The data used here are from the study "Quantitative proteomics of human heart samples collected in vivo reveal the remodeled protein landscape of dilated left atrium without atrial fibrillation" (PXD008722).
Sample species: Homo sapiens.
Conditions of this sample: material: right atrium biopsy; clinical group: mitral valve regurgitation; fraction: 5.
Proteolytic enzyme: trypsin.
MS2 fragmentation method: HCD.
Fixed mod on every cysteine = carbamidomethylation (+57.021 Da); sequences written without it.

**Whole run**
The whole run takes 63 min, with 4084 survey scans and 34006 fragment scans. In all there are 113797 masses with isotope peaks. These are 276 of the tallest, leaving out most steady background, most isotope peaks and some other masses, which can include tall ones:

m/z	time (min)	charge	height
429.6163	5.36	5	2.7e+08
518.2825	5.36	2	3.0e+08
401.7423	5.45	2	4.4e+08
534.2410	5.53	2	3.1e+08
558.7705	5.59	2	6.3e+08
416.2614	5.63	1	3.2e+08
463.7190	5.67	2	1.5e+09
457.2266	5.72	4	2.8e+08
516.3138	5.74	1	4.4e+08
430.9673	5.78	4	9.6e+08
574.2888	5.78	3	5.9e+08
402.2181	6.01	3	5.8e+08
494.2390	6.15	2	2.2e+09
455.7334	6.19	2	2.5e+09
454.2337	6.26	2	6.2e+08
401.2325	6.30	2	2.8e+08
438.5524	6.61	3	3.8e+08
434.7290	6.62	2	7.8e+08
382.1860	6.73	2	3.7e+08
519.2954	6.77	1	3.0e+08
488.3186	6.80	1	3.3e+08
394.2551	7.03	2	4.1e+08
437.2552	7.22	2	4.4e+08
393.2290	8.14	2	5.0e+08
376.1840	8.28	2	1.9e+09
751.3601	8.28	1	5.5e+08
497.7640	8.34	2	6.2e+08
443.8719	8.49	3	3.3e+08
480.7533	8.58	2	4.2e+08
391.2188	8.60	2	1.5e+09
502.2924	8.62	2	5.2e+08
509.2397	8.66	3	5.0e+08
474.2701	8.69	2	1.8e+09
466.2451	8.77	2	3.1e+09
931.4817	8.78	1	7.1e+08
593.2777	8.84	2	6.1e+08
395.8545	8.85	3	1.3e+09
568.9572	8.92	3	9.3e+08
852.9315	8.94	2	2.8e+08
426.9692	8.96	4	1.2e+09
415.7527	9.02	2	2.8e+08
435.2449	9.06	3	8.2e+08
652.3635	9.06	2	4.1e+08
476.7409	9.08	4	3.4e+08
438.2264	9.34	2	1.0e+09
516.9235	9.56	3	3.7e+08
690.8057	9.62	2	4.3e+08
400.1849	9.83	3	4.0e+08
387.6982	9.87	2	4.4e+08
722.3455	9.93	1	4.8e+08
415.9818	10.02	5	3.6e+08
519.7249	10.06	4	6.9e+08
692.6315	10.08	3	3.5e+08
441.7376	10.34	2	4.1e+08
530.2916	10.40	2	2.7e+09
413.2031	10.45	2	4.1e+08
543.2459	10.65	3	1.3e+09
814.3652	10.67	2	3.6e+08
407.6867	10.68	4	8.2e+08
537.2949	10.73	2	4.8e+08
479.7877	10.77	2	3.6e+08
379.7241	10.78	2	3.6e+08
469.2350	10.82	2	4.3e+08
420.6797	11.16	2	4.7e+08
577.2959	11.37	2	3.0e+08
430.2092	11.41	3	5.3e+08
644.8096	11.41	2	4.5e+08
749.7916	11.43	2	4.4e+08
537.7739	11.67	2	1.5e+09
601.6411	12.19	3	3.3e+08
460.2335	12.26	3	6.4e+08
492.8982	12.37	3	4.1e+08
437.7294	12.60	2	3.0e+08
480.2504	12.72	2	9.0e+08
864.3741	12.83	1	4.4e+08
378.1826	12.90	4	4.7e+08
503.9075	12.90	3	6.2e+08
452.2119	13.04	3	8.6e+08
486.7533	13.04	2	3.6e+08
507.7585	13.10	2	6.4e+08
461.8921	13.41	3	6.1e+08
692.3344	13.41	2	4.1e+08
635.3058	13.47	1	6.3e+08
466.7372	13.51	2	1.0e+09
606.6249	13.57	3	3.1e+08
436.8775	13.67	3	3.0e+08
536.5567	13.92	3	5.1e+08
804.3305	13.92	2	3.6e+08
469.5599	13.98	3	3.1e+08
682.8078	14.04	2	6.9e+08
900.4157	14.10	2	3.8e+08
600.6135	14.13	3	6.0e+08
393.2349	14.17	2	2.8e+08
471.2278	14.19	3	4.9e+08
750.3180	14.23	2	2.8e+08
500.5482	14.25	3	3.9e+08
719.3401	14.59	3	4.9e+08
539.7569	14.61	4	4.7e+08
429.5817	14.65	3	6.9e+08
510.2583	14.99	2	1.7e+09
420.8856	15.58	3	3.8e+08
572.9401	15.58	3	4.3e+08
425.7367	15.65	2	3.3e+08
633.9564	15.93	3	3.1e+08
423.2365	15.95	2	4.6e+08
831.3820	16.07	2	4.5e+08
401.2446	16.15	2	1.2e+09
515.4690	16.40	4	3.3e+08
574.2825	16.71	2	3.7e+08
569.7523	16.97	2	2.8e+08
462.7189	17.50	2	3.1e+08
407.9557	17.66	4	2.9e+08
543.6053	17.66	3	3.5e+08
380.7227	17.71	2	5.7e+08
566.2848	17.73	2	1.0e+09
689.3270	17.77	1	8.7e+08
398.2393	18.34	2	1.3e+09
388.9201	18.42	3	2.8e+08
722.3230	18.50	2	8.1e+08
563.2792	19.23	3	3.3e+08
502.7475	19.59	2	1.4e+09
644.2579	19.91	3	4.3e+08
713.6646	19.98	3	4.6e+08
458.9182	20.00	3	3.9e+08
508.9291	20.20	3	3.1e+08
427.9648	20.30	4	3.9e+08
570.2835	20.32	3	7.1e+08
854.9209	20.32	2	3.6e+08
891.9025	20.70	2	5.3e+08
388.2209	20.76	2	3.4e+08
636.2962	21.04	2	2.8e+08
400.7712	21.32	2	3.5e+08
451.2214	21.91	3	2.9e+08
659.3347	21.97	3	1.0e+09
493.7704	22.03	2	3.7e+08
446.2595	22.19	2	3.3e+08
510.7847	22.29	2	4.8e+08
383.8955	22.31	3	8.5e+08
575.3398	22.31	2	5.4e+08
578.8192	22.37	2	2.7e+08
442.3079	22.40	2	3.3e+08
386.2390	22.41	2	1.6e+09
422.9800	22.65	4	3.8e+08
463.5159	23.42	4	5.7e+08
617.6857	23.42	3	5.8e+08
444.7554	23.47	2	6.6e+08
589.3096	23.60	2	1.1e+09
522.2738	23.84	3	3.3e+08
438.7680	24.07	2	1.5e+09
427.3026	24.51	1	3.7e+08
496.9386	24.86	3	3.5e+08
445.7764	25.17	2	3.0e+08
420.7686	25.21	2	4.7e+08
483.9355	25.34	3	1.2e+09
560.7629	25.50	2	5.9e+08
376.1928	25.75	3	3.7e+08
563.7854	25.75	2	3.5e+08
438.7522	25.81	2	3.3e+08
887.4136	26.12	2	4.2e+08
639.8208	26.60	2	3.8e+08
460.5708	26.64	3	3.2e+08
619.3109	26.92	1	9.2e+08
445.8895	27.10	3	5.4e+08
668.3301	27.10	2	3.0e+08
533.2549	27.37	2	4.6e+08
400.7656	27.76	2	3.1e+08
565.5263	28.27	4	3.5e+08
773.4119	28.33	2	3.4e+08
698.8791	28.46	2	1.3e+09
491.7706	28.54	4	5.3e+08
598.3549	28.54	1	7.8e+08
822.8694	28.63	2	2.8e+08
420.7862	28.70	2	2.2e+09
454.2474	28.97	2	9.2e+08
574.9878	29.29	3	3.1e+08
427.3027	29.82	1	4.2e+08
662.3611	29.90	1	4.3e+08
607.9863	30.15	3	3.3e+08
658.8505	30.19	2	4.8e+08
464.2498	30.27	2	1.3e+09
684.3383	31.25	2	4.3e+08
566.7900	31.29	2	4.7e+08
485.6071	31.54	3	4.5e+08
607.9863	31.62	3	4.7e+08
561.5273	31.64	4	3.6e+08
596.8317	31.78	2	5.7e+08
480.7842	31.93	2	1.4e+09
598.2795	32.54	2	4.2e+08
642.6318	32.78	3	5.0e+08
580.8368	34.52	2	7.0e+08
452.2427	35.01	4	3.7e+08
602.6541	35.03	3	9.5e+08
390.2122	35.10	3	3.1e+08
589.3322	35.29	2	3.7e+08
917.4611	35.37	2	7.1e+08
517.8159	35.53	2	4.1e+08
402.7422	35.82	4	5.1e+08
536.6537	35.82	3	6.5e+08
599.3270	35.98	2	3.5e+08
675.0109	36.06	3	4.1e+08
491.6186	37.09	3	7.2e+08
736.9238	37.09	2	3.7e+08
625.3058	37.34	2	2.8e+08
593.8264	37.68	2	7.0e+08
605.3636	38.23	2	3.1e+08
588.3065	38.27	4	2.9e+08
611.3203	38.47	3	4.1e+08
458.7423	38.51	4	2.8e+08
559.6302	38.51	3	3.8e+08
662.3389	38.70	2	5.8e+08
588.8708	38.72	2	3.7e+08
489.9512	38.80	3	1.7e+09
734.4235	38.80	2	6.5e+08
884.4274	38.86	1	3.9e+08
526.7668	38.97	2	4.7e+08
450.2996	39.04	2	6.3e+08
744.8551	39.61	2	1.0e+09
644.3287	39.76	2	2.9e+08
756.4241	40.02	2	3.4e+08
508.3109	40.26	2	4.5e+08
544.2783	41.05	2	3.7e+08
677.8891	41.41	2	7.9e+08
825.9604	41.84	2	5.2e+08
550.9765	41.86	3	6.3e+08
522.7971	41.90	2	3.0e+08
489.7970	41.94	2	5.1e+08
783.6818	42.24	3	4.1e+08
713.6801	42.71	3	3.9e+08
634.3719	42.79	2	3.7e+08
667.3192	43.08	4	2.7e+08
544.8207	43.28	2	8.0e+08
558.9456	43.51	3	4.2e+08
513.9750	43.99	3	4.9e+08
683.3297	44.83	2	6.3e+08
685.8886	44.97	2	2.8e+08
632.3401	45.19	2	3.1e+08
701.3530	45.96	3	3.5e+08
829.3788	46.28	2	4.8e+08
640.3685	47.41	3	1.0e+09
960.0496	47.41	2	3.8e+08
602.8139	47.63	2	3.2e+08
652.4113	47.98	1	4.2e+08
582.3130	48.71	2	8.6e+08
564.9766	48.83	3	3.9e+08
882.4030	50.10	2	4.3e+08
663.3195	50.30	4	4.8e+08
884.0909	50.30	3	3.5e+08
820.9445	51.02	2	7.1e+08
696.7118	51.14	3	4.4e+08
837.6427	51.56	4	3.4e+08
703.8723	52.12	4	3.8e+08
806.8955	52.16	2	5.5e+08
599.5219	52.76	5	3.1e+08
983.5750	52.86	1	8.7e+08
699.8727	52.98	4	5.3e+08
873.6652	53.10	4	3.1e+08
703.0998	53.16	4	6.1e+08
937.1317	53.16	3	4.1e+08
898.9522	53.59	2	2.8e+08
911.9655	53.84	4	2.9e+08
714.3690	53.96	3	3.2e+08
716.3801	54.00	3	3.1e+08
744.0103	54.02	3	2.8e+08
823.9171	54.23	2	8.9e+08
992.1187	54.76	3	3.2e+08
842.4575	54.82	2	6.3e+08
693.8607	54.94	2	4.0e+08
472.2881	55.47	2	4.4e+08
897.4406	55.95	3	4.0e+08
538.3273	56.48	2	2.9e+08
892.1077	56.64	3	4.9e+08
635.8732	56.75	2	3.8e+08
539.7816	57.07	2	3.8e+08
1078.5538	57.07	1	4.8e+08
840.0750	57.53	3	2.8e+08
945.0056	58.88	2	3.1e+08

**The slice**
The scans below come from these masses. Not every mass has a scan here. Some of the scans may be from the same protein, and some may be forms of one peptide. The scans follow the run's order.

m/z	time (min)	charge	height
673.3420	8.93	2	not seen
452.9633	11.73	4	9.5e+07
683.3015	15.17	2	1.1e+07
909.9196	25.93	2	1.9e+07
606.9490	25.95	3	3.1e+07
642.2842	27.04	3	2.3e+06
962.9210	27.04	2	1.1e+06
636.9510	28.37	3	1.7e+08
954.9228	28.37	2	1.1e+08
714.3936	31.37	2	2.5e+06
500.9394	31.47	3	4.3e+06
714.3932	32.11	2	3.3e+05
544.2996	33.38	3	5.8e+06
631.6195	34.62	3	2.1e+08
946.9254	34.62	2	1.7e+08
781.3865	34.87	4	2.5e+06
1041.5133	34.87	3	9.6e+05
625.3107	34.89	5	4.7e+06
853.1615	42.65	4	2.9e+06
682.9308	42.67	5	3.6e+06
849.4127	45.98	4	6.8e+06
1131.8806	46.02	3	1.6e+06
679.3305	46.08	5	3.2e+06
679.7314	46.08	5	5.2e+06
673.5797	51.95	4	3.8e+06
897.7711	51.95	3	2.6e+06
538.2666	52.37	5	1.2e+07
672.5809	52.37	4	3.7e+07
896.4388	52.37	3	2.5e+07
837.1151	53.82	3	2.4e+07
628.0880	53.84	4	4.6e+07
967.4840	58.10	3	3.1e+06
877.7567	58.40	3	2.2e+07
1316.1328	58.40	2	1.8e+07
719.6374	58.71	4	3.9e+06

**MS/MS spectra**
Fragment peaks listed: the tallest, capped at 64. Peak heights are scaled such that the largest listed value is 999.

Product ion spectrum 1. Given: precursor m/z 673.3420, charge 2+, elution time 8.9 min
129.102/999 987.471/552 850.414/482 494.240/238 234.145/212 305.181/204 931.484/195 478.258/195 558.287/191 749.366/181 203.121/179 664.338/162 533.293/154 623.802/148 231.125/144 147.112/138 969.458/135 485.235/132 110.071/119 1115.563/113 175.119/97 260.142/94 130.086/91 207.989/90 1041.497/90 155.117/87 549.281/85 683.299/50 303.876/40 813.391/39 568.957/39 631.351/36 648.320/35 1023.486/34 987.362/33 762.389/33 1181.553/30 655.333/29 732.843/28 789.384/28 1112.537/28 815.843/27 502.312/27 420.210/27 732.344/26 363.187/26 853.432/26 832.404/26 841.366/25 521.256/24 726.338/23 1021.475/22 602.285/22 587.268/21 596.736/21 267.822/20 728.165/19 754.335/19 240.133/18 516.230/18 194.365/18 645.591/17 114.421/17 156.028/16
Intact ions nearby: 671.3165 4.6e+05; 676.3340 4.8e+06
Assigned peaks:
  147.112 y1
  234.145 y2
  305.181 y3
  420.210 y4
  533.293 y5
  648.320 y6
  749.366 y7
  850.414 y8
  987.471 y9
  494.240 y9 2+
  1115.563 y10
  558.287 y10 2+
  623.802 y11 2+
  813.391 b7
  1041.497 b9
  521.256 b9 2+
  1112.537 b10
  129.102 y1-H2O
  130.086 y1-NH3
  732.344 y7-NH3
  832.404 y8-H2O
  969.458 y9-H2O
  485.235 y9-H2O 2+
  549.281 y10-H2O 2+
  478.258 b4-H2O
  1023.486 b9-H2O
  1181.553 b11-H2O
  203.121 a2
  664.338 precursor-H2O 2+
  260.142 int(MK)
  110.071 immonium H
Rank 1: VMKHTTDLDASK (99%)
Source protein: Creatine kinase S-type, mitochondrial (CKMT2, P17540)

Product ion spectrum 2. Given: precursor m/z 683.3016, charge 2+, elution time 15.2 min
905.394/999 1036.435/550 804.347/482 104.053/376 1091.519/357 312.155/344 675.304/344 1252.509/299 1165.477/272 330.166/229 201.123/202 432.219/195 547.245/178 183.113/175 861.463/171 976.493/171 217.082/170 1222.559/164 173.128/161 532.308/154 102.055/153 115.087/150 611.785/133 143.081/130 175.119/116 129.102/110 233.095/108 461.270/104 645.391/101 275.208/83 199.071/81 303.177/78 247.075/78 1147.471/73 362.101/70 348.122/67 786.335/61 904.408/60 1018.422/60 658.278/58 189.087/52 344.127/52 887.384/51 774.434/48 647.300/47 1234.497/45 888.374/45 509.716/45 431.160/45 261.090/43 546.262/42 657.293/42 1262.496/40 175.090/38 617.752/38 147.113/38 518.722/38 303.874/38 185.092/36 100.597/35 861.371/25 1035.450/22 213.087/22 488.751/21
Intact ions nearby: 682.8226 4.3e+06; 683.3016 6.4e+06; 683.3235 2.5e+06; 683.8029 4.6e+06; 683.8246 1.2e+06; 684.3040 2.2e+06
Assigned peaks:
  175.119 y1
  303.177 y2
  432.219 y3
  547.245 y4
  675.304 y5
  804.347 y6
  905.394 y7
  1036.435 y8
  518.722 y8 2+
  1165.477 y9
  1252.509 y10
  201.123 b2
  330.166 b3
  657.293 y5-H2O
  658.278 y5-NH3
  786.335 y6-H2O
  887.384 y7-H2O
  888.374 y7-NH3
  1018.422 y8-H2O
  509.716 y8-H2O 2+
  1147.471 y9-H2O
  1234.497 y10-H2O
  617.752 y10-H2O 2+
  183.113 b2-H2O
  312.155 b3-H2O
  173.128 a2
  189.087 int(SE-CO)
  199.071 int(SE-H2O)
  217.082 int(SE)
  233.095 int(MT)
  261.090 int(EM)
  348.122 int(SEM)
  102.055 immonium E
  104.053 immonium M
Rank 1: LSEMTEQDQ(deam)QR (95%)
Source protein: Creatine kinase S-type, mitochondrial (CKMT2, P17540)

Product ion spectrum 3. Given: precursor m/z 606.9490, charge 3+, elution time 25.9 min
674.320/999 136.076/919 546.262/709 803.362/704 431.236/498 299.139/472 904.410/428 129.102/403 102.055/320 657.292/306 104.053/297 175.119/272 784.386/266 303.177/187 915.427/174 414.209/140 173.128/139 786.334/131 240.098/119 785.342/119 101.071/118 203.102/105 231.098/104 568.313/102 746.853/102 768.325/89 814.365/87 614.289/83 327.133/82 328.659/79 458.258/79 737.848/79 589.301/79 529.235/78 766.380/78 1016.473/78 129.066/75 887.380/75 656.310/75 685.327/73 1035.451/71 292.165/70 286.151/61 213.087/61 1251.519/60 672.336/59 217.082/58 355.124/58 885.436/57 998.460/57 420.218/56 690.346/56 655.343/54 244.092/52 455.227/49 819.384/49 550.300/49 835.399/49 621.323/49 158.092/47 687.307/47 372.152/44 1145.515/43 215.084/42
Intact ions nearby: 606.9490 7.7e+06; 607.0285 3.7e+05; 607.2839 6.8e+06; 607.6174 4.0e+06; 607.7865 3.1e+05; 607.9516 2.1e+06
Assigned peaks:
  175.119 y1
  303.177 y2
  431.236 y3
  546.262 y4
  674.320 y5
  803.362 y6
  904.410 y7
  1035.451 y8
  1251.519 y10
  746.853 y12 2+
  327.133 b2
  455.227 b3
  568.313 b4
  655.343 b5
  784.386 b6
  915.427 b7
  1016.473 b8
  1145.515 b9
  158.092 y1-NH3
  286.151 y2-NH3
  414.209 y3-NH3
  529.235 y4-NH3
  656.310 y5-H2O
  657.292 y5-NH3
  328.659 y5-H2O 2+
  786.334 y6-NH3
  887.380 y7-NH3
  737.848 y12-H2O 2+
  819.384 y13-H2O 2+
  550.300 b4-H2O
  766.380 b6-H2O
  998.460 b8-H2O
  299.139 a2
  203.102 int(TE-CO)
  213.087 int(TE-H2O)
  217.082 int(SE)
  231.098 int(TE)
  244.092 int(QD)
  292.165 int(YK)
  372.152 int(QDQ)
  458.258 int(KLSE)
  101.071 immonium Q
  102.055 immonium E
  104.053 immonium M
  136.076 immonium Y
Rank 1: YYKLSEMTEQDQQR (99%)
Source protein: Creatine kinase S-type, mitochondrial (CKMT2, P17540)

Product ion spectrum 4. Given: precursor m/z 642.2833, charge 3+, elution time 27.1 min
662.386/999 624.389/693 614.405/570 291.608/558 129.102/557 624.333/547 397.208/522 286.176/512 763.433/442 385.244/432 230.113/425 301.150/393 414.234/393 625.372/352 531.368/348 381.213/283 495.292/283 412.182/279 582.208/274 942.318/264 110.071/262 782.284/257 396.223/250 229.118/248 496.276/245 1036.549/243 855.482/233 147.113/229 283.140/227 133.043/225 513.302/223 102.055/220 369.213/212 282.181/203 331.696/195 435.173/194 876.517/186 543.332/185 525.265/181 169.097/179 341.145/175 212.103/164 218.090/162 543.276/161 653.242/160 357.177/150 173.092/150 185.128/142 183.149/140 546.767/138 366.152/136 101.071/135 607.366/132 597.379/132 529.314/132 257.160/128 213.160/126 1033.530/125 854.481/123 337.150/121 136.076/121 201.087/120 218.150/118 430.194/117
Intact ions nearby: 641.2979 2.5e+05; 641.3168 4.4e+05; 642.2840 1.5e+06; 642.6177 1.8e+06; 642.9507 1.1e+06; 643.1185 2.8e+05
Assigned peaks:
  147.113 y1
  218.150 y2
  381.213 y3
  662.386 y6
  331.696 y6 2+
  763.433 y7
  876.517 y8
  1036.549 y9
  366.152 b3
  129.102 y1-H2O
  102.055 immonium E
  110.071 immonium H
  133.043 immonium C(cam)
  136.076 immonium Y
Rank 1: HNNCM(diox)AECLTPAIYAK (90%)
Source protein: Creatine kinase S-type, mitochondrial (CKMT2, P17540)

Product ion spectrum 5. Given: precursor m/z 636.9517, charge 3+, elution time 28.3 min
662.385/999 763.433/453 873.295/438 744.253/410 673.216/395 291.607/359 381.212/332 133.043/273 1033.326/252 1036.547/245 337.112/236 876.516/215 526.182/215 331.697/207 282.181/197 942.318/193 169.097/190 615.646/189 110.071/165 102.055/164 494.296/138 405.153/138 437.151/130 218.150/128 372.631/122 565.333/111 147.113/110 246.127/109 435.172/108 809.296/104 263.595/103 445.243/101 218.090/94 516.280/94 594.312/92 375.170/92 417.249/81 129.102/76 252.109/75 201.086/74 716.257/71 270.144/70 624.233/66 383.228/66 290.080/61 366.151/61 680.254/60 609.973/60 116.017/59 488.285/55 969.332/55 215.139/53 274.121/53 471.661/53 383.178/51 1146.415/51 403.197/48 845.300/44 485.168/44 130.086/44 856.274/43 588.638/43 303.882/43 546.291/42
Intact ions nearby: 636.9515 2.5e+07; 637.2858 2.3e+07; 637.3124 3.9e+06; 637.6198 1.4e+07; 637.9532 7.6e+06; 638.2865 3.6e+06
Compared with scan 4, the neutral mass is about 15.99 Da lighter. The peaks in common include that scan's y1, y2, y3, y6, y6 2+, y7, y8 and y9.
Assigned peaks:
  147.113 y1
  218.150 y2
  381.212 y3
  494.296 y4
  565.333 y5
  662.385 y6
  331.697 y6 2+
  763.433 y7
  876.516 y8
  1036.547 y9
  252.109 b2
  366.151 b3
  526.182 b4
  263.595 b4 2+
  673.216 b5
  337.112 b5 2+
  744.253 b6
  372.631 b6 2+
  873.295 b7
  437.151 b7 2+
  1033.326 b8
  1146.415 b9
  624.233 b10 2+
  129.102 y1-H2O
  130.086 y1-NH3
  680.254 b6-CH4SO
  809.296 b7-CH4SO
  856.274 b7-NH3
  969.332 b8-CH4SO
  716.257 a6
  845.300 a7
  169.097 int(PA)
  201.086 int(AE)
  215.139 int(LT)
  246.127 int(CL-CO)
  270.144 int(TPA)
  274.121 int(CL)
  282.181 int(PAI)
  290.080 int(EC)
  375.170 int(CLT)
  383.228 int(LTPA)
  445.243 int(PAIY)
  516.280 int(PAIYA)
  102.055 immonium E
  110.071 immonium H
  133.043 immonium C(cam)
Rank 1: HNNCM(ox)AECLTPAIYAK (99%)
Source protein: Creatine kinase S-type, mitochondrial (CKMT2, P17540)

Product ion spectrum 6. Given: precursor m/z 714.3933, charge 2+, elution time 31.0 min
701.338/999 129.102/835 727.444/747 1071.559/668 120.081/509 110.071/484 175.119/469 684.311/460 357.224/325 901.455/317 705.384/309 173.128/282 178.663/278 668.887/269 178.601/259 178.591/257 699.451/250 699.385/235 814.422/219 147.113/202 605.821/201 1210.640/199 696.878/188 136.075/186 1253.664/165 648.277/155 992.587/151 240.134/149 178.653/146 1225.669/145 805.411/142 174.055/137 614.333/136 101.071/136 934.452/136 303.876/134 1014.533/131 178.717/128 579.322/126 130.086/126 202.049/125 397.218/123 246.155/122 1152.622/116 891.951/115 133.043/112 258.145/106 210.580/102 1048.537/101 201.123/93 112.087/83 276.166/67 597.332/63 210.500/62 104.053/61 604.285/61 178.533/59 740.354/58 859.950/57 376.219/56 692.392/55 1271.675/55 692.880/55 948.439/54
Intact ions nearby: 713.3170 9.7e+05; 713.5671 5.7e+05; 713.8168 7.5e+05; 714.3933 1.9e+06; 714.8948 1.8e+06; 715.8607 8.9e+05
Assigned peaks:
  175.119 y1
  276.166 y2
  604.285 y5
  701.338 y6
  814.422 y7
  901.455 y8
  1014.533 y9
  1071.559 y10
  614.333 y11 2+
  201.123 b2
  357.224 b3
  727.444 b7
  992.587 b10
  1152.622 b11
  1253.664 b12
  684.311 y6-NH3
  1210.640 y11-NH3
  605.821 y11-NH3 2+
  397.218 b4-NH3
  597.332 b6-NH3
  173.128 a2
  699.451 a7
  1225.669 a12
  705.384 precursor-H2O 2+
  240.134 int(GLS-H2O)
  258.145 int(GLS)
  112.087 immonium R-NH3
  133.043 immonium C(cam)
Rank 1: SIRGLSLPPACTR (99%)
Source protein: Creatine kinase S-type, mitochondrial (CKMT2, P17540) (or a close relative)

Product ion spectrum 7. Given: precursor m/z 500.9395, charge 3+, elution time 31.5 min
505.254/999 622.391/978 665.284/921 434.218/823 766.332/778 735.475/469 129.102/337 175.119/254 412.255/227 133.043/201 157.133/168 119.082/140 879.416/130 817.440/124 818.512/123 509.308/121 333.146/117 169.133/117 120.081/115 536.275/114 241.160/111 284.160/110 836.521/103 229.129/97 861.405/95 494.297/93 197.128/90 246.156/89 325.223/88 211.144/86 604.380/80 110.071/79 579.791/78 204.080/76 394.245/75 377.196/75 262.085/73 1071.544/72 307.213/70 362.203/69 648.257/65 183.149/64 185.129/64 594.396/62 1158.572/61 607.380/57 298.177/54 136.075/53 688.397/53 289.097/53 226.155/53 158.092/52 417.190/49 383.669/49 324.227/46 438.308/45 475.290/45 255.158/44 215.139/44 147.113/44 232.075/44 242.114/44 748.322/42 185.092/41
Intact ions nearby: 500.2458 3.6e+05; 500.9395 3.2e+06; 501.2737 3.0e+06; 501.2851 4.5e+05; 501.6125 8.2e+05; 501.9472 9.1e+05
Assigned peaks:
  175.119 y1
  246.156 y2
  377.196 y3
  434.218 y4
  505.254 y5
  665.284 y6
  333.146 y6 2+
  766.332 y7
  383.669 y7 2+
  879.416 y8
  226.155 b2
  325.223 b3
  412.255 b4
  509.308 b5
  255.158 b5 2+
  622.391 b6
  735.475 b7
  836.521 b8
  158.092 y1-NH3
  229.129 y2-NH3
  417.190 y4-NH3
  648.257 y6-NH3
  748.322 y7-H2O
  861.405 y8-H2O
  1071.544 y10-H2O
  536.275 y10-H2O 2+
  1158.572 y11-H2O
  579.791 y11-H2O 2+
  307.213 b3-H2O
  394.245 b4-H2O
  604.380 b6-H2O
  818.512 b8-H2O
  594.396 a6
  169.133 int(PV-CO)
  183.149 int(PL-CO)
  185.092 int(SP)
  197.128 int(PV)
  204.080 int(CA-CO)
  211.144 int(PL)
  215.139 int(LT)
  232.075 int(CA)
  262.085 int(TC)
  284.160 int(PVS)
  289.097 int(CAG)
  298.177 int(SPL)
  324.227 int(PLL)
  494.297 int(PVSPL)
  607.380 int(PVSPLL)
  133.043 immonium C(cam)
Rank 1: KPVSPLLTCAGMAR (99%)
Source protein: Creatine kinase S-type, mitochondrial (CKMT2, P17540)

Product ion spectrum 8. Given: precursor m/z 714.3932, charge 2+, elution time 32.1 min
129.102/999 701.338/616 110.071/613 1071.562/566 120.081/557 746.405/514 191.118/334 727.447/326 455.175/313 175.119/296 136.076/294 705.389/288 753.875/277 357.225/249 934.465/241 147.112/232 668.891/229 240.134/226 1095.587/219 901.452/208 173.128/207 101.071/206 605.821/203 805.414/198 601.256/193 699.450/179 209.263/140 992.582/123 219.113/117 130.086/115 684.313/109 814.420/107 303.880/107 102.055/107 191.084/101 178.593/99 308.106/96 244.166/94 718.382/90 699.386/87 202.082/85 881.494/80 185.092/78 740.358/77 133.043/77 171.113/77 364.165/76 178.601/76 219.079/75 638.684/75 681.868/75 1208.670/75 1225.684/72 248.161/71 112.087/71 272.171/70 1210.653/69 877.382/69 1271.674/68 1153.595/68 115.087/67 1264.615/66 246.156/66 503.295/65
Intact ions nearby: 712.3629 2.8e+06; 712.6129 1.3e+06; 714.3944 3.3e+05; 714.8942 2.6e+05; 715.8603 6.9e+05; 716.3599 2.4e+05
The same precursor as scan 6. Recurring here: that scan's b3, b7, b10, y1, y6, y7, y8 and y10.
Assigned peaks:
  175.119 y1
  701.338 y6
  814.420 y7
  901.452 y8
  1071.562 y10
  357.225 b3
  727.447 b7
  992.582 b10
  684.313 y6-NH3
  1210.653 y11-NH3
  605.821 y11-NH3 2+
  173.128 a2
  699.450 a7
  705.389 precursor-H2O 2+
  112.087 immonium R-NH3
  133.043 immonium C(cam)
Rank 1: SIRGLSLPPACTR (99%)
Source protein: Creatine kinase S-type, mitochondrial (CKMT2, P17540) (or a close relative)

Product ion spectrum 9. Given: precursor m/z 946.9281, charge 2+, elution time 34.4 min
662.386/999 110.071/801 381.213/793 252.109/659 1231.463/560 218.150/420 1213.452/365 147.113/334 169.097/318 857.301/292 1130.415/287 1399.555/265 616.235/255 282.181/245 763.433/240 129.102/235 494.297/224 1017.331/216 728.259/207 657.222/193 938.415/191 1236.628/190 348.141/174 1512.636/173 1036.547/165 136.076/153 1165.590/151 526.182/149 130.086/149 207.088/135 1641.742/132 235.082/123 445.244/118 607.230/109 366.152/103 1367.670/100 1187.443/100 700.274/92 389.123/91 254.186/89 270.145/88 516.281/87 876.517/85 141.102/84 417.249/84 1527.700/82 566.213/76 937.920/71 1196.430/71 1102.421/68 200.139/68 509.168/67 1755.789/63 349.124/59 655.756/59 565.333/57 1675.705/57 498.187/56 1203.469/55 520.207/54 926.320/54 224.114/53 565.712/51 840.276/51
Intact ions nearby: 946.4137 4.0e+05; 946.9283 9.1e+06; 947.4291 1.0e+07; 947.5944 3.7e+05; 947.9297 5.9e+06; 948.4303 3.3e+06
Against scan 5, this peptide measures about 15.99 Da lighter. Shared peaks include that scan's y2, y3, y4, y5, y6, y7, y8 and y9. Shifted by that mass: scan 5's b5 to 657.222, b6 to 728.259, b7 to 857.301, b8 to 1017.331, b9 to 1130.415.
Assigned peaks:
  147.113 y1
  218.150 y2
  381.213 y3
  494.297 y4
  565.333 y5
  662.386 y6
  763.433 y7
  876.517 y8
  1036.547 y9
  1165.590 y10
  1236.628 y11
  1367.670 y12
  1527.700 y13
  1641.742 y14
  1755.789 y15
  252.109 b2
  366.152 b3
  526.182 b4
  657.222 b5
  728.259 b6
  857.301 b7
  1017.331 b8
  509.168 b8 2+
  1130.415 b9
  565.712 b9 2+
  1231.463 b10
  616.235 b10 2+
  1399.555 b12
  700.274 b12 2+
  1512.636 b13
  1675.705 b14
  129.102 y1-H2O
  130.086 y1-NH3
  200.139 y2-H2O
  235.082 b2-NH3
  348.141 b3-H2O
  349.124 b3-NH3
  840.276 b7-NH3
  1213.452 b10-H2O
  607.230 b10-H2O 2+
  655.756 b11-H2O 2+
  224.114 a2
  498.187 a4
  1102.421 a9
  1203.469 a10
  937.920 precursor-H2O 2+
  938.415 precursor-NH3 2+
  141.102 int(PA-CO)
  169.097 int(PA)
  270.145 int(TPA)
  282.181 int(PAI)
  389.123 int(NNC)
  445.244 int(PAIY)
  516.281 int(PAIYA)
  110.071 immonium H
  136.076 immonium Y
Rank 1: HNNCMAECLTPAIYAK (99%)
Source protein: Creatine kinase S-type, mitochondrial (CKMT2, P17540)

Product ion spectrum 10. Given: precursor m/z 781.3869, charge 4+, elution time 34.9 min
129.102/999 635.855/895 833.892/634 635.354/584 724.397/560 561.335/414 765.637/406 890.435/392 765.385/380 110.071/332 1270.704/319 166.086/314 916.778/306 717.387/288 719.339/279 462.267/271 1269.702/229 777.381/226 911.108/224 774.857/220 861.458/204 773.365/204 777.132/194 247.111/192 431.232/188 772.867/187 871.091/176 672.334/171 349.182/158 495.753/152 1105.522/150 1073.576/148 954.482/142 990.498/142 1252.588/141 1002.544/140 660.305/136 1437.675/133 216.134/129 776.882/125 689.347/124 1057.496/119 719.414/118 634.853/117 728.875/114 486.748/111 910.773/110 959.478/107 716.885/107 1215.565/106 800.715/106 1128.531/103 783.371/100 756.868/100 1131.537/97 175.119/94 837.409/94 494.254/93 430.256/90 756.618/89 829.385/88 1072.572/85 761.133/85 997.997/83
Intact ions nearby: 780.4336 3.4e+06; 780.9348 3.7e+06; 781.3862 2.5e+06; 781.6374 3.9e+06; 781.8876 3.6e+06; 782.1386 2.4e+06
Assigned peaks:
  175.119 y1
  349.182 y3
  462.267 y4
  561.335 y5
  724.397 y6
  861.458 y7
  431.232 y7 2+
  990.498 y8
  495.753 y8 2+
  1105.522 y9
  1252.588 y10
  1437.675 y12
  719.339 y12 2+
  783.371 y13 2+
  833.892 y14 2+
  890.435 y15 2+
  954.482 y16 2+
  997.997 y17 2+
  689.347 y18 3+
  765.385 y20 3+
  837.409 y22 3+
  871.091 y23 3+
  916.778 y24 3+
  959.478 y25 3+
  756.618 y26 4+
  247.111 b2
  829.385 b7
  1057.496 b9
  1128.531 b10
  1215.565 b11
  672.334 b12 2+
  728.875 b13 2+
  1131.537 b20 2+
  486.748 y8-H2O 2+
  774.857 y13-NH3 2+
  494.254 b4-H2O
  776.882 precursor-H2O 4+
  777.132 precursor-NH3 4+
  216.134 int(SK)
  110.071 immonium H
  756.868 y26 4+ M+1
  777.381 precursor-NH3 4+ M+1
Rank 1: VM(ox)KHTTDLDASKITQGQFDEHYVLSSR (99%)
Source protein: Creatine kinase S-type, mitochondrial (CKMT2, P17540)

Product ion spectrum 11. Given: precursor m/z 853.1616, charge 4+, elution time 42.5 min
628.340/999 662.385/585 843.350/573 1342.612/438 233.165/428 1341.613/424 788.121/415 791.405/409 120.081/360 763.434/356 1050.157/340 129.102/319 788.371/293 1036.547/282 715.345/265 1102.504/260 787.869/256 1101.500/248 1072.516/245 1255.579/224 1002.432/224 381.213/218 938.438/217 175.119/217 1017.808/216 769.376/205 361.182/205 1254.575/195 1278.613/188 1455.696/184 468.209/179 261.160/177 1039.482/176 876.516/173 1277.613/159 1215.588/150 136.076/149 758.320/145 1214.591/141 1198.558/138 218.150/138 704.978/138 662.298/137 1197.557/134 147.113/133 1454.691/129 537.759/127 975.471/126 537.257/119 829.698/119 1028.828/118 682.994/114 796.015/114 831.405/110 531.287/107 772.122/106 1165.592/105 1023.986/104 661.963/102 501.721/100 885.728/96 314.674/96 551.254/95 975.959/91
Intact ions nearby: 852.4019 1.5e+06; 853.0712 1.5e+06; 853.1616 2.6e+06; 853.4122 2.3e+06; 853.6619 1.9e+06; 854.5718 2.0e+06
Assigned peaks:
  147.113 y1
  218.150 y2
  381.213 y3
  662.385 y6
  763.434 y7
  876.516 y8
  1036.547 y9
  1165.592 y10
  769.376 y19 3+
  1017.808 y26 3+
  1050.157 y27 3+
  787.869 y27 4+
  261.160 b2
  129.102 y1-H2O
  233.165 a2
  468.209 int(PPSAD)
  120.081 immonium F
  136.076 immonium Y
  788.121 y27 4+ M+1
  788.371 y27 4+ M+2
Rank 1: LFPPSADYPDLRKHNNCM(ox)AECLTPAIYAK via the M+1 peak (80%)
Source protein: Creatine kinase S-type, mitochondrial (CKMT2, P17540), if the peptide is right

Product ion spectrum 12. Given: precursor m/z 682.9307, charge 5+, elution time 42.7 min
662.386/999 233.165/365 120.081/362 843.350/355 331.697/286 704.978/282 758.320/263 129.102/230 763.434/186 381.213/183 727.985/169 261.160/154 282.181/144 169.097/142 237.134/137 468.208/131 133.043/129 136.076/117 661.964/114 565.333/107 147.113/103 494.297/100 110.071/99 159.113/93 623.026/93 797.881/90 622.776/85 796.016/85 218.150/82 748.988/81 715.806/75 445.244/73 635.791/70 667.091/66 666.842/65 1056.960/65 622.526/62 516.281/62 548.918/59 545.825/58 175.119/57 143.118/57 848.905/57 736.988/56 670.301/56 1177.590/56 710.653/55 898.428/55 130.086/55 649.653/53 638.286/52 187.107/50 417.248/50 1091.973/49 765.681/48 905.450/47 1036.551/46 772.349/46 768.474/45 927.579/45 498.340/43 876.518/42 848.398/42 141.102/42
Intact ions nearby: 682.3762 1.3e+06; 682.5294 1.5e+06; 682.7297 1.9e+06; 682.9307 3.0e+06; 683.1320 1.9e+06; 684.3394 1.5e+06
Assigned peaks:
  147.113 y1
  218.150 y2
  381.213 y3
  494.297 y4
  565.333 y5
  662.386 y6
  331.697 y6 2+
  763.434 y7
  876.518 y8
  1036.551 y9
  772.349 y13 2+
  261.160 b2
  129.102 y1-H2O
  130.086 y1-NH3
  233.165 a2
  141.102 int(PA-CO)
  169.097 int(PA)
  282.181 int(PAI)
  445.244 int(PAIY)
  468.208 int(PPSAD)
  516.281 int(PAIYA)
  110.071 immonium H
  120.081 immonium F
  133.043 immonium C(cam)
  136.076 immonium Y
Rank 1: LFPPSADYPDLRKHNNCM(ox)AECLTPAIYAK via the M+2 peak (85%)
Source protein: Creatine kinase S-type, mitochondrial (CKMT2, P17540)

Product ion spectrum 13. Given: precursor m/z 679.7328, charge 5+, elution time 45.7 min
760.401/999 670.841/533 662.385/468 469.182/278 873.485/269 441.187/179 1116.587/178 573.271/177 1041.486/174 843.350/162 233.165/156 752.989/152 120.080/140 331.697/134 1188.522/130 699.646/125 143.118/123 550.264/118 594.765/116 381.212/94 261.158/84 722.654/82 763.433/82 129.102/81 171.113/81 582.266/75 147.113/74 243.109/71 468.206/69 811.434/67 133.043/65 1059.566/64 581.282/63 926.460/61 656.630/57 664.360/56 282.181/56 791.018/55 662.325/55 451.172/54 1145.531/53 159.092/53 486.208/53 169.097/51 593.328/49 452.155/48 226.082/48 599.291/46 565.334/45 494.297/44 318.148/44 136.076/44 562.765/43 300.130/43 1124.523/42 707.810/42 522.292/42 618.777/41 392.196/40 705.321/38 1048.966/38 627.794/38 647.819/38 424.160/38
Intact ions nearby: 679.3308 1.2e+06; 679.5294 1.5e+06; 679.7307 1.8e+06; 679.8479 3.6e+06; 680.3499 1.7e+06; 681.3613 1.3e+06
Assigned peaks:
  147.113 y1
  381.212 y3
  494.297 y4
  565.334 y5
  662.385 y6
  331.697 y6 2+
  763.433 y7
  261.158 b2
  129.102 y1-H2O
  233.165 a2
  120.080 immonium F
  133.043 immonium C(cam)
  136.076 immonium Y
Rank 1: LFPPSADYPDLRKHNNCMAECLTPAIYAK via the M+2 peak (90%)
Source protein: Creatine kinase S-type, mitochondrial (CKMT2, P17540)

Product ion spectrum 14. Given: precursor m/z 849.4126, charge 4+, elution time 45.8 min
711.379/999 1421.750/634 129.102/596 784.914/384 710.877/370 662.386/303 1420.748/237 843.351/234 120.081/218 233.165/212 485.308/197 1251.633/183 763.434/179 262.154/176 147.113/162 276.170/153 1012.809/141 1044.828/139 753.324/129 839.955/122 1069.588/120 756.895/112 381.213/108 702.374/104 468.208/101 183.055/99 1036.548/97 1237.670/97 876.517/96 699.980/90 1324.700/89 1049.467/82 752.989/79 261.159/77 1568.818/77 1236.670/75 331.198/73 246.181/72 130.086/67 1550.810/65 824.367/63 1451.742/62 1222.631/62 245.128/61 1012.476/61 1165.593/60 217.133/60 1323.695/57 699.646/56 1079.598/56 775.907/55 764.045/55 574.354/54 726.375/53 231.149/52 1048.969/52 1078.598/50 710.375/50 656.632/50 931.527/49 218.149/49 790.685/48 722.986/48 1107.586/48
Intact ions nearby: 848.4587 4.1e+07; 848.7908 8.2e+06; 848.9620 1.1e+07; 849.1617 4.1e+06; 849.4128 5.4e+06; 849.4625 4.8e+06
Assigned peaks:
  147.113 y1
  218.149 y2
  381.213 y3
  662.386 y6
  763.434 y7
  876.517 y8
  1036.548 y9
  1165.593 y10
  764.045 y19 3+
  1012.476 y26 3+
  1044.828 y27 3+
  261.159 b2
  129.102 y1-H2O
  130.086 y1-NH3
  233.165 a2
  468.208 int(PPSAD)
  120.081 immonium F
  1012.809 y26 3+ M+1
Rank 1: LFPPSADYPDLRKHNNCMAECLTPAIYAK via the M+2 peak (85%)
Source protein: Creatine kinase S-type, mitochondrial (CKMT2, P17540)

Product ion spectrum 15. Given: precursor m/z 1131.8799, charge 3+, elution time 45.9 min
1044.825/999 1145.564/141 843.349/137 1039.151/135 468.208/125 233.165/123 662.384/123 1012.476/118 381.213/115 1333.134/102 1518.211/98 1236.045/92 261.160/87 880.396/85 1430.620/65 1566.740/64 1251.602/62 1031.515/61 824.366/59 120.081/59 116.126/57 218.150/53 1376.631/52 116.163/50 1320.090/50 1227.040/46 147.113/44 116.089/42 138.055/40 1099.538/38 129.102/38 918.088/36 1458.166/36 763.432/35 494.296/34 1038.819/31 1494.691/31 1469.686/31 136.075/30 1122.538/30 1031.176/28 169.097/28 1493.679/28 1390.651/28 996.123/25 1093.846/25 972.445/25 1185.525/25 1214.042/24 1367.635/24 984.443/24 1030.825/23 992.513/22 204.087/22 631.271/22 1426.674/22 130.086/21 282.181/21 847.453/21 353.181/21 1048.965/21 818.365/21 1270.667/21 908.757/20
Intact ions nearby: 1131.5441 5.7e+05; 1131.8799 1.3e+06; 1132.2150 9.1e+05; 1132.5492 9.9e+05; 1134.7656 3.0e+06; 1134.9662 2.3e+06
Assigned peaks:
  147.113 y1
  218.150 y2
  381.213 y3
  494.296 y4
  662.384 y6
  763.432 y7
  1145.564 y19 2+
  1251.602 y21 2+
  1333.134 y22 2+
  1390.651 y23 2+
  1469.686 y25 2+
  1518.211 y26 2+
  1012.476 y26 3+
  1566.740 y27 2+
  1044.825 y27 3+
  1093.846 y28 3+
  261.160 b2
  129.102 y1-H2O
  130.086 y1-NH3
  233.165 a2
  282.181 int(PAI)
  353.181 int(PPSA)
  468.208 int(PPSAD)
  631.271 int(PPSADY)
  120.081 immonium F
  136.075 immonium Y
Rank 1: LFPPSADYPDLRKHNNCMAECLTPAIYAK via the M+1 peak (90%)
Source protein: Creatine kinase S-type, mitochondrial (CKMT2, P17540)

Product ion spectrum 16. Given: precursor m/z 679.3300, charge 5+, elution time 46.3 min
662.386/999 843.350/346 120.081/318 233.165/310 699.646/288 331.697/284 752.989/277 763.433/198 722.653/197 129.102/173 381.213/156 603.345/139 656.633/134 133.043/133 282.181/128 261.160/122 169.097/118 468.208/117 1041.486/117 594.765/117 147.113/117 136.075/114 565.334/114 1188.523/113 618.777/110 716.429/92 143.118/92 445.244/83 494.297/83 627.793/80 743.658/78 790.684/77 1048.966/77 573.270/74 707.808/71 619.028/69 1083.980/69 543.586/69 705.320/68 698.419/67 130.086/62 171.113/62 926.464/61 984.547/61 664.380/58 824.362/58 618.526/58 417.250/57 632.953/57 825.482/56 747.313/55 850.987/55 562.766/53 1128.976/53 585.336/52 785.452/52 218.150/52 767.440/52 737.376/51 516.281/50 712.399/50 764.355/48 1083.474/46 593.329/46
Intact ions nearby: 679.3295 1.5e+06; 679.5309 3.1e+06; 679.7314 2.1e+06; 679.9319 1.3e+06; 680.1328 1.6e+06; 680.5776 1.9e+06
Compared with scan 9, the neutral mass is about 1499.77 Da heavier. The peaks in common include that scan's y1, y2, y3, y4, y5, y6 and y7.
Assigned peaks:
  147.113 y1
  218.150 y2
  381.213 y3
  494.297 y4
  565.334 y5
  662.386 y6
  331.697 y6 2+
  763.433 y7
  764.355 y13 2+
  261.160 b2
  129.102 y1-H2O
  130.086 y1-NH3
  233.165 a2
  282.181 int(PAI)
  445.244 int(PAIY)
  468.208 int(PPSAD)
  516.281 int(PAIYA)
  120.081 immonium F
  133.043 immonium C(cam)
  136.075 immonium Y
Rank 1: LFPPSADYPDLRKHNNCMAECLTPAIYAK (90%)
Source protein: Creatine kinase S-type, mitochondrial (CKMT2, P17540)
Likely interfering peptide: AVM(ox)DDFAAFVEK (2+, m/z 679.82): b2 171.113, y5 593.329, y8 926.464, y9 1041.486, b10 1083.474, y10 1188.523

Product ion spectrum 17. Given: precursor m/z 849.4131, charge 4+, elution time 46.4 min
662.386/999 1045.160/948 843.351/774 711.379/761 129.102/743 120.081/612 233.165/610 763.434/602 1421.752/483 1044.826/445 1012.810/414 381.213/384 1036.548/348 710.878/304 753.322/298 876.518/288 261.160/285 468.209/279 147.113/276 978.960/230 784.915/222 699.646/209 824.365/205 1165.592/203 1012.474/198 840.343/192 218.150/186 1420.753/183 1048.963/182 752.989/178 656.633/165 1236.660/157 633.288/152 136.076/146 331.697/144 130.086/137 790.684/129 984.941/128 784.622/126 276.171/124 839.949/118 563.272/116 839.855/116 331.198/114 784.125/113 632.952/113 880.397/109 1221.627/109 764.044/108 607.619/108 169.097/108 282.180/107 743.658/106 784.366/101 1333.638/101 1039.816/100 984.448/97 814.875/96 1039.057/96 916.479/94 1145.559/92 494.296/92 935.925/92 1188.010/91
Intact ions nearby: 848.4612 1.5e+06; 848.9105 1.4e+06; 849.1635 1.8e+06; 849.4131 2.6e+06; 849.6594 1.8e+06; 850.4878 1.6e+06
Assigned peaks:
  147.113 y1
  218.150 y2
  381.213 y3
  494.296 y4
  662.386 y6
  331.697 y6 2+
  763.434 y7
  876.518 y8
  1036.548 y9
  1165.592 y10
  1145.559 y19 2+
  764.044 y19 3+
  1012.474 y26 3+
  1044.826 y27 3+
  261.160 b2
  129.102 y1-H2O
  130.086 y1-NH3
  233.165 a2
  282.180 int(PAI)
  468.209 int(PPSAD)
  120.081 immonium F
  136.076 immonium Y
  1012.810 y26 3+ M+1
  1045.160 y27 3+ M+1
Rank 1: LFPPSADYPDLRKHNNCMAECLTPAIYAK via the M+2 peak (90%)
Source protein: Creatine kinase S-type, mitochondrial (CKMT2, P17540)

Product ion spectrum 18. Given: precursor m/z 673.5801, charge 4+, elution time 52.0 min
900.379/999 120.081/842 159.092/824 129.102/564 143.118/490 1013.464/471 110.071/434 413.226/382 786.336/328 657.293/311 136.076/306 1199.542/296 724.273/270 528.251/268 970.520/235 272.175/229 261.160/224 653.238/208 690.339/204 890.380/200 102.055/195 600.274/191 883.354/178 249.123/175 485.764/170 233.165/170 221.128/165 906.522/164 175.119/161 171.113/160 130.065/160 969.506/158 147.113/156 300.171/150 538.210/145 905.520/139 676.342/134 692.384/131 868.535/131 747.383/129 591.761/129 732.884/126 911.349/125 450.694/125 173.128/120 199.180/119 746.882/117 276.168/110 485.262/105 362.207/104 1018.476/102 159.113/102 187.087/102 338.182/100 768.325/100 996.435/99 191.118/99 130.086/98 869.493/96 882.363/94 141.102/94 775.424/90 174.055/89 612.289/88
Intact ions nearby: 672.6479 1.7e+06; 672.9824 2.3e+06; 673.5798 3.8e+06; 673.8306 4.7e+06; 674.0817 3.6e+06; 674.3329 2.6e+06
Assigned peaks:
  175.119 y1
  276.168 y2
  413.226 y3
  528.251 y4
  657.293 y5
  786.336 y6
  900.379 y7
  450.694 y7 2+
  1013.464 y8
  1199.542 y9
  600.274 y9 2+
  171.113 b2
  612.289 b5
  890.380 b7
  1018.476 b8
  690.339 b11 2+
  746.882 b12 2+
  768.325 y6-H2O
  882.363 y7-H2O
  883.354 y7-NH3
  996.435 y8-NH3
  591.761 y9-NH3 2+
  143.118 a2
  221.128 int(TF-CO)
  233.165 int(FL-CO)
  249.123 int(TF)
  261.160 int(FL)
  272.175 int(IW-CO)
  300.171 int(IW)
  362.207 int(TFL)
  102.055 immonium E
  110.071 immonium H
  120.081 immonium F
  136.076 immonium Y
  159.092 immonium W
  747.383 b12 2+ M+1
Rank 1: GIW(kyn)HNYDKTFLIWINEEDHTR (85%)
Source protein: Creatine kinase S-type, mitochondrial (CKMT2, P17540)

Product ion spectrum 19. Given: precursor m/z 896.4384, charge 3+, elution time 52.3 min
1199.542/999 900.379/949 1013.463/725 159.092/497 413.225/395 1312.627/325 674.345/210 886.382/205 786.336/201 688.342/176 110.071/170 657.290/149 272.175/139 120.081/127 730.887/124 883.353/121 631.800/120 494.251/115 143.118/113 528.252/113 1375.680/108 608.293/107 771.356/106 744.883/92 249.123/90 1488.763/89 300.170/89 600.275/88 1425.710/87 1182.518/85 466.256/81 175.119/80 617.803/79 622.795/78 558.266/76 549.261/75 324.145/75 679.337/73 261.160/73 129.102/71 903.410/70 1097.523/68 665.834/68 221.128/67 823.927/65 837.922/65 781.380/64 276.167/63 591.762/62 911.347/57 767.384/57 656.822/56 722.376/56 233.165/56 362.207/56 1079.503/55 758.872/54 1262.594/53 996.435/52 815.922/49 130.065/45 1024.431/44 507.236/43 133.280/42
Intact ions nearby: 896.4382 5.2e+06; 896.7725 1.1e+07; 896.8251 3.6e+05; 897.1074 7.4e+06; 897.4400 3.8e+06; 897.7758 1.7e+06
Against scan 18, the neutral mass is about 4.00 Da lighter. Recurring here: that scan's y3, y4, y5, y6, y7, y8, y9 and y9 2+. Moved by the same mass, divided by the ion's charge: scan 18's b5 to 608.293, b7 to 886.382, b11 2+ to 688.342, b12 2+ to 744.883.
Assigned peaks:
  175.119 y1
  276.167 y2
  413.225 y3
  528.252 y4
  657.290 y5
  786.336 y6
  900.379 y7
  1013.463 y8
  507.236 y8 2+
  1199.542 y9
  600.275 y9 2+
  1312.627 y10
  656.822 y10 2+
  1425.710 y11
  1097.523 y17 2+
  494.251 b4
  608.293 b5
  771.356 b6
  886.382 b7
  558.266 b9 2+
  1262.594 b10
  631.800 b10 2+
  1375.680 b11
  688.342 b11 2+
  1488.763 b12
  744.883 b12 2+
  837.922 b13 2+
  883.353 y7-NH3
  996.435 y8-NH3
  1182.518 y9-NH3
  591.762 y9-NH3 2+
  549.261 b9-H2O 2+
  622.795 b10-H2O 2+
  679.337 b11-H2O 2+
  143.118 a2
  466.256 a4
  221.128 int(TF-CO)
  233.165 int(FL-CO)
  249.123 int(TF)
  261.160 int(FL)
  272.175 int(IW-CO)
  300.170 int(IW)
  324.145 int(WH)
  362.207 int(TFL)
  110.071 immonium H
  120.081 immonium F
  159.092 immonium W
Rank 1: GIWHNYDKTFLIWINEEDHTR (99%)
Source protein: Creatine kinase S-type, mitochondrial (CKMT2, P17540)

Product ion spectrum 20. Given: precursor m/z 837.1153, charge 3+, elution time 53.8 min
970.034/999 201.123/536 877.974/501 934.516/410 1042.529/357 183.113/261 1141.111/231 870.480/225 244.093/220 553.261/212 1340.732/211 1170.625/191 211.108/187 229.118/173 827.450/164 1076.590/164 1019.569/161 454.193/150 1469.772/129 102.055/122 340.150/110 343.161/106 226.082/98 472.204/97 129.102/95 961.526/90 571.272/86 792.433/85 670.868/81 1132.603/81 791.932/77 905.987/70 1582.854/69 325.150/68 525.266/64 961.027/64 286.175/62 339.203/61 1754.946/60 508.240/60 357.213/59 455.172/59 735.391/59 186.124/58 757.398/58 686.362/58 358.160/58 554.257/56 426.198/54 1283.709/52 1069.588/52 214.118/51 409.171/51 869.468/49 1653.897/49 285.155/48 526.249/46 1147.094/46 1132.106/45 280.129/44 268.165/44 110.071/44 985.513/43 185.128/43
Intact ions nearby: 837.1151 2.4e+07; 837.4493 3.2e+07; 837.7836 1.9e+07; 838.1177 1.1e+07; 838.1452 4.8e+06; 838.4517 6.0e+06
Assigned peaks:
  686.362 y5
  757.398 y6
  870.480 y7
  985.513 y8
  1042.529 y9
  1170.625 y10
  1283.709 y11
  1340.732 y12
  670.868 y12 2+
  1469.772 y13
  735.391 y13 2+
  1582.854 y14
  791.932 y14 2+
  1653.897 y15
  827.450 y15 2+
  1754.946 y16
  877.974 y16 2+
  934.516 y17 2+
  970.034 y18 2+
  1019.569 y19 2+
  1076.590 y20 2+
  1141.111 y21 2+
  229.118 b2
  358.160 b3
  472.204 b4
  571.272 b5
  129.102 y1-H2O
  869.468 y16-NH3 2+
  961.027 y18-H2O 2+
  961.526 y18-NH3 2+
  1132.106 y21-H2O 2+
  1132.603 y21-NH3 2+
  211.108 b2-H2O
  340.150 b3-H2O
  454.193 b4-H2O
  455.172 b4-NH3
  553.261 b5-H2O
  102.055 a1
  201.123 a2
  185.128 int(AI)
  186.124 int(KG)
  214.118 int(NV)
  226.082 int(EN-H2O)
  244.093 int(EN)
  268.165 int(AIT-H2O)
  285.155 int(NVA)
  286.175 int(AIT)
  325.150 int(VEN-H2O)
  343.161 int(VEN)
  357.213 int(AITA)
  792.433 y14 2+ M+1
Rank 1: EVENVAITALEGLKGDLAGRYYK (99%)
Source protein: Creatine kinase S-type, mitochondrial (CKMT2, P17540)

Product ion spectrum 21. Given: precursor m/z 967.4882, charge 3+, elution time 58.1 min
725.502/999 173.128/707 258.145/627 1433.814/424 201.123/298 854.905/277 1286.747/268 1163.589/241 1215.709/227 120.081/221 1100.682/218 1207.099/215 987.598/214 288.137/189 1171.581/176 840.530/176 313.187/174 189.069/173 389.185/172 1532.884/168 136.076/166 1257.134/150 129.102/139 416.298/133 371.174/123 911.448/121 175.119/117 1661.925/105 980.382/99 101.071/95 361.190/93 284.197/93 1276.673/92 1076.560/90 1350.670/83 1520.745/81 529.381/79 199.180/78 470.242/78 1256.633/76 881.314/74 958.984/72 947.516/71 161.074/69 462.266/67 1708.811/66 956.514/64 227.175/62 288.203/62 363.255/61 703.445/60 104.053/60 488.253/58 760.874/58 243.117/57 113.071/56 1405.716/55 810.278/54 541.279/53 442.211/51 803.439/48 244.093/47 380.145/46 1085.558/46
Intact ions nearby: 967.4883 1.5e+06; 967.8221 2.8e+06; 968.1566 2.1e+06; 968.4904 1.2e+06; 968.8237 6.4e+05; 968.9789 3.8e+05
Assigned peaks:
  175.119 y1
  288.203 y2
  416.298 y3
  529.381 y4
  725.502 y6
  363.255 y6 2+
  840.530 y7
  987.598 y8
  1100.682 y9
  1215.709 y10
  1286.747 y11
  1433.814 y12
  1532.884 y13
  1661.925 y14
  956.514 y16 2+
  1085.558 y18 2+
  1171.581 y20 2+
  1207.099 y21 2+
  1256.633 y22 2+
  1350.670 y24 2+
  201.123 b2
  258.145 b3
  389.185 b4
  488.253 b5
  947.516 y16-H2O 2+
  1076.560 y18-H2O 2+
  371.174 b4-H2O
  470.242 b5-H2O
  541.279 b6-H2O
  173.128 a2
  361.190 a4
  161.074 int(GM-CO)
  189.069 int(GM)
  244.093 int(AGD)
  288.137 int(VGM)
  380.145 int(ESY)
  104.053 immonium M
  120.081 immonium F
  136.076 immonium Y
  1257.134 y22 2+ M+1
Rank 1: TVGMVAGDEESYEVFADLFDPVIKLR (99%)
Source protein: Creatine kinase S-type, mitochondrial (CKMT2, P17540)

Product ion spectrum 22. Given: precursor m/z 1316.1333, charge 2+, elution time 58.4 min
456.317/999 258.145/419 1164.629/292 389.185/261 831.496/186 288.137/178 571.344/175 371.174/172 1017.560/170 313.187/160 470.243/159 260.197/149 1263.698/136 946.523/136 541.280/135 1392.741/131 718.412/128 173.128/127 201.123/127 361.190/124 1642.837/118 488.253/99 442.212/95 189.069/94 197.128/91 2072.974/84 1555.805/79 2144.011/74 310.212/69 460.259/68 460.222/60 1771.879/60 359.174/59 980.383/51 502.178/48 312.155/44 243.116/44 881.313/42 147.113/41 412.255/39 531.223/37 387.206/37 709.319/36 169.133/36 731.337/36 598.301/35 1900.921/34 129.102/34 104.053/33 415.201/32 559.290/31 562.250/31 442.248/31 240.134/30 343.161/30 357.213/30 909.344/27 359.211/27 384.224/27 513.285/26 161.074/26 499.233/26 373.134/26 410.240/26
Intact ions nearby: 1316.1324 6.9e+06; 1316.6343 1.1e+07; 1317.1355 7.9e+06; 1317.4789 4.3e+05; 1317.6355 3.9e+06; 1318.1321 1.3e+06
Relative to scan 21, this peptide measures about 269.19 Da lighter. Recurring here: scan 21's b2, b3, b4 and b5. Shifted by that mass: scan 21's y3 to 147.113 (y1 here), y4 to 260.197 (y2 here), y6 to 456.317 (y4 here), y7 to 571.344 (y5 here), y8 to 718.412 (y6 here).
Assigned peaks:
  147.113 y1
  260.197 y2
  456.317 y4
  571.344 y5
  718.412 y6
  831.496 y7
  946.523 y8
  1017.560 y9
  1164.629 y10
  1263.698 y11
  1392.741 y12
  1555.805 y13
  1642.837 y14
  1771.879 y15
  1900.921 y16
  2072.974 y18
  2144.011 y19
  201.123 b2
  258.145 b3
  389.185 b4
  488.253 b5
  559.290 b6
  731.337 b8
  129.102 y1-H2O
  240.134 b3-H2O
  371.174 b4-H2O
  470.243 b5-H2O
  541.280 b6-H2O
  598.301 b7-H2O
  173.128 a2
  361.190 a4
  460.259 a5
  161.074 int(GM-CO)
  169.133 int(PV-CO)
  189.069 int(GM)
  197.128 int(PV)
  288.137 int(VGM)
  310.212 int(PVI)
  312.155 int(DPV)
  343.161 int(VAGD)
  359.174 int(GMVA)
  373.134 int(AGDE)
  387.206 int(VGMV)
  104.053 immonium M
Rank 1: TVGMVAGDEESYEVFADLFDPVIK (99%)
Source protein: Creatine kinase S-type, mitochondrial (CKMT2, P17540)

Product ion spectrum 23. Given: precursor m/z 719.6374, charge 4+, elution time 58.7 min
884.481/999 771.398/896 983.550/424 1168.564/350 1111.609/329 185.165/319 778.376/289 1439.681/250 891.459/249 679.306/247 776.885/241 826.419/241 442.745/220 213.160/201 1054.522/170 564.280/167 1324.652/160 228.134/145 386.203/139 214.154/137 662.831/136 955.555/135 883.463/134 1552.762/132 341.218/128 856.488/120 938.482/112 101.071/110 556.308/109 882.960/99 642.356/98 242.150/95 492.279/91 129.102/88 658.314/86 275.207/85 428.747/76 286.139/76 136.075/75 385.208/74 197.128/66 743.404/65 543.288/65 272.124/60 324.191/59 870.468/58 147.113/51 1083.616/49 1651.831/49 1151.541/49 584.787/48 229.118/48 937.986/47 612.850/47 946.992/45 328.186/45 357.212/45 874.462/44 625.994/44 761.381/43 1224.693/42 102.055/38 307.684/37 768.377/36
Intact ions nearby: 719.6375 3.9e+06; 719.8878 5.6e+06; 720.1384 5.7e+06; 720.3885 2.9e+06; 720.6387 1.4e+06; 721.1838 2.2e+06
Assigned peaks:
  147.113 y1
  275.207 y2
  564.280 y4
  679.306 y5
  778.376 y6
  891.459 y7
  1054.522 y8
  1168.564 y9
  584.787 y9 2+
  1324.652 y11
  662.831 y11 2+
  1439.681 y12
  1552.762 y13
  776.885 y13 2+
  1651.831 y14
  826.419 y14 2+
  882.960 y15 2+
  946.992 y16 2+
  543.288 b5
  642.356 b6
  771.398 b7
  386.203 b7 2+
  884.481 b8
  442.745 b8 2+
  983.550 b9
  492.279 b9 2+
  1111.609 b10
  556.308 b10 2+
  1224.693 b11
  612.850 b11 2+
  129.102 y1-H2O
  1151.541 y9-NH3
  768.377 y13-NH3 2+
  937.986 y16-H2O 2+
  938.482 y16-NH3 2+
  743.404 a7
  856.488 a8
  955.555 a9
  1083.616 a10
  185.165 int(LV-CO)
  213.160 int(LV)
  214.154 int(QI-CO)
  228.134 int(VQ)
  229.118 int(EV)
  242.150 int(QI)
  272.124 int(DGV)
  286.139 int(IDG)
  328.186 int(VID)
  341.218 int(LVQ)
  385.208 int(VIDG)
  101.071 immonium Q
  102.055 immonium E
  136.075 immonium Y
  883.463 y15 2+ M+1
Rank 1: IGRSEVELVQIVIDGVNYLVDCEKK (99%)
Source protein: Creatine kinase S-type, mitochondrial (CKMT2, P17540)

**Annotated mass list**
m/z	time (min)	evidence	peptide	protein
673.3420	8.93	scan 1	VMKHTTDLDASK	CKMT2
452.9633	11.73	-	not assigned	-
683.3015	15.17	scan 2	LSEMTEQDQ(deam)QR	CKMT2
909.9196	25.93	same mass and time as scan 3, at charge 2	YYKLSEMTEQDQQR	CKMT2
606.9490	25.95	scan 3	YYKLSEMTEQDQQR	CKMT2
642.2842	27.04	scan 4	HNNCM(diox)AECLTPAIYAK	CKMT2
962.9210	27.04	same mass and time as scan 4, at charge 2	HNNCM(diox)AECLTPAIYAK	CKMT2
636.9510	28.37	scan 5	HNNCM(ox)AECLTPAIYAK	CKMT2
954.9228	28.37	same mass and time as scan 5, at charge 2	HNNCM(ox)AECLTPAIYAK	CKMT2
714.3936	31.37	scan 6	SIRGLSLPPACTR	CKMT2 (or a close relative)
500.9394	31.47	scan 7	KPVSPLLTCAGMAR	CKMT2
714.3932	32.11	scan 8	SIRGLSLPPACTR	CKMT2 (or a close relative)
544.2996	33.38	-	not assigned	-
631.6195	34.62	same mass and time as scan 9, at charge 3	HNNCMAECLTPAIYAK	CKMT2
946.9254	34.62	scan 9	HNNCMAECLTPAIYAK	CKMT2
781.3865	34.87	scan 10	VM(ox)KHTTDLDASKITQGQFDEHYVLSSR	CKMT2
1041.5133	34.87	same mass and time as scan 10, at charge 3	VM(ox)KHTTDLDASKITQGQFDEHYVLSSR	CKMT2
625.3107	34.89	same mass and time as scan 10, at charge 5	VM(ox)KHTTDLDASKITQGQFDEHYVLSSR	CKMT2
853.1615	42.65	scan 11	LFPPSADYPDLRKHNNCM(ox)AECLTPAIYAK via the M+1 peak (uncertain)	CKMT2, if the peptide is right
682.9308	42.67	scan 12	LFPPSADYPDLRKHNNCM(ox)AECLTPAIYAK via the M+2 peak	CKMT2
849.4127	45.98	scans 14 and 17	LFPPSADYPDLRKHNNCMAECLTPAIYAK via the M+2 peak	CKMT2
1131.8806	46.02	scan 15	LFPPSADYPDLRKHNNCMAECLTPAIYAK via the M+1 peak	CKMT2
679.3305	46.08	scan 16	LFPPSADYPDLRKHNNCMAECLTPAIYAK	CKMT2
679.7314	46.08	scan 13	LFPPSADYPDLRKHNNCMAECLTPAIYAK via the M+2 peak	CKMT2
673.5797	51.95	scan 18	GIW(kyn)HNYDKTFLIWINEEDHTR	CKMT2
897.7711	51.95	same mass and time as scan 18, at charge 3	GIW(kyn)HNYDKTFLIWINEEDHTR	CKMT2
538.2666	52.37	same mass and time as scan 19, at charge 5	GIWHNYDKTFLIWINEEDHTR	CKMT2
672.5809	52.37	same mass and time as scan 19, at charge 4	GIWHNYDKTFLIWINEEDHTR	CKMT2
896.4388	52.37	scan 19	GIWHNYDKTFLIWINEEDHTR	CKMT2
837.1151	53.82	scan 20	EVENVAITALEGLKGDLAGRYYK	CKMT2
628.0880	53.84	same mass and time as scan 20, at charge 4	EVENVAITALEGLKGDLAGRYYK	CKMT2
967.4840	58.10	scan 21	TVGMVAGDEESYEVFADLFDPVIKLR	CKMT2
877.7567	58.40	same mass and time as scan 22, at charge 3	TVGMVAGDEESYEVFADLFDPVIK	CKMT2
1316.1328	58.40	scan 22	TVGMVAGDEESYEVFADLFDPVIK	CKMT2
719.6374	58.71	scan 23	IGRSEVELVQIVIDGVNYLVDCEKK	CKMT2

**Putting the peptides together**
- Scans 1, 2, 3, 4, 5, 6, 7, 8, 9, 10, 12, 13, 14, 15, 16, 17, 18, 19, 20, 21, 22 and 23: 13 peptides of Creatine kinase S-type, mitochondrial (CKMT2, P17540). These scans cover residues 47-75, 105-130, 138-164, 170-182, 187-220, 230-243, 250-270 and 376-400 of its 419 residues. 1 of the peptides could also come from a close relative. Scan 11 may belong here too.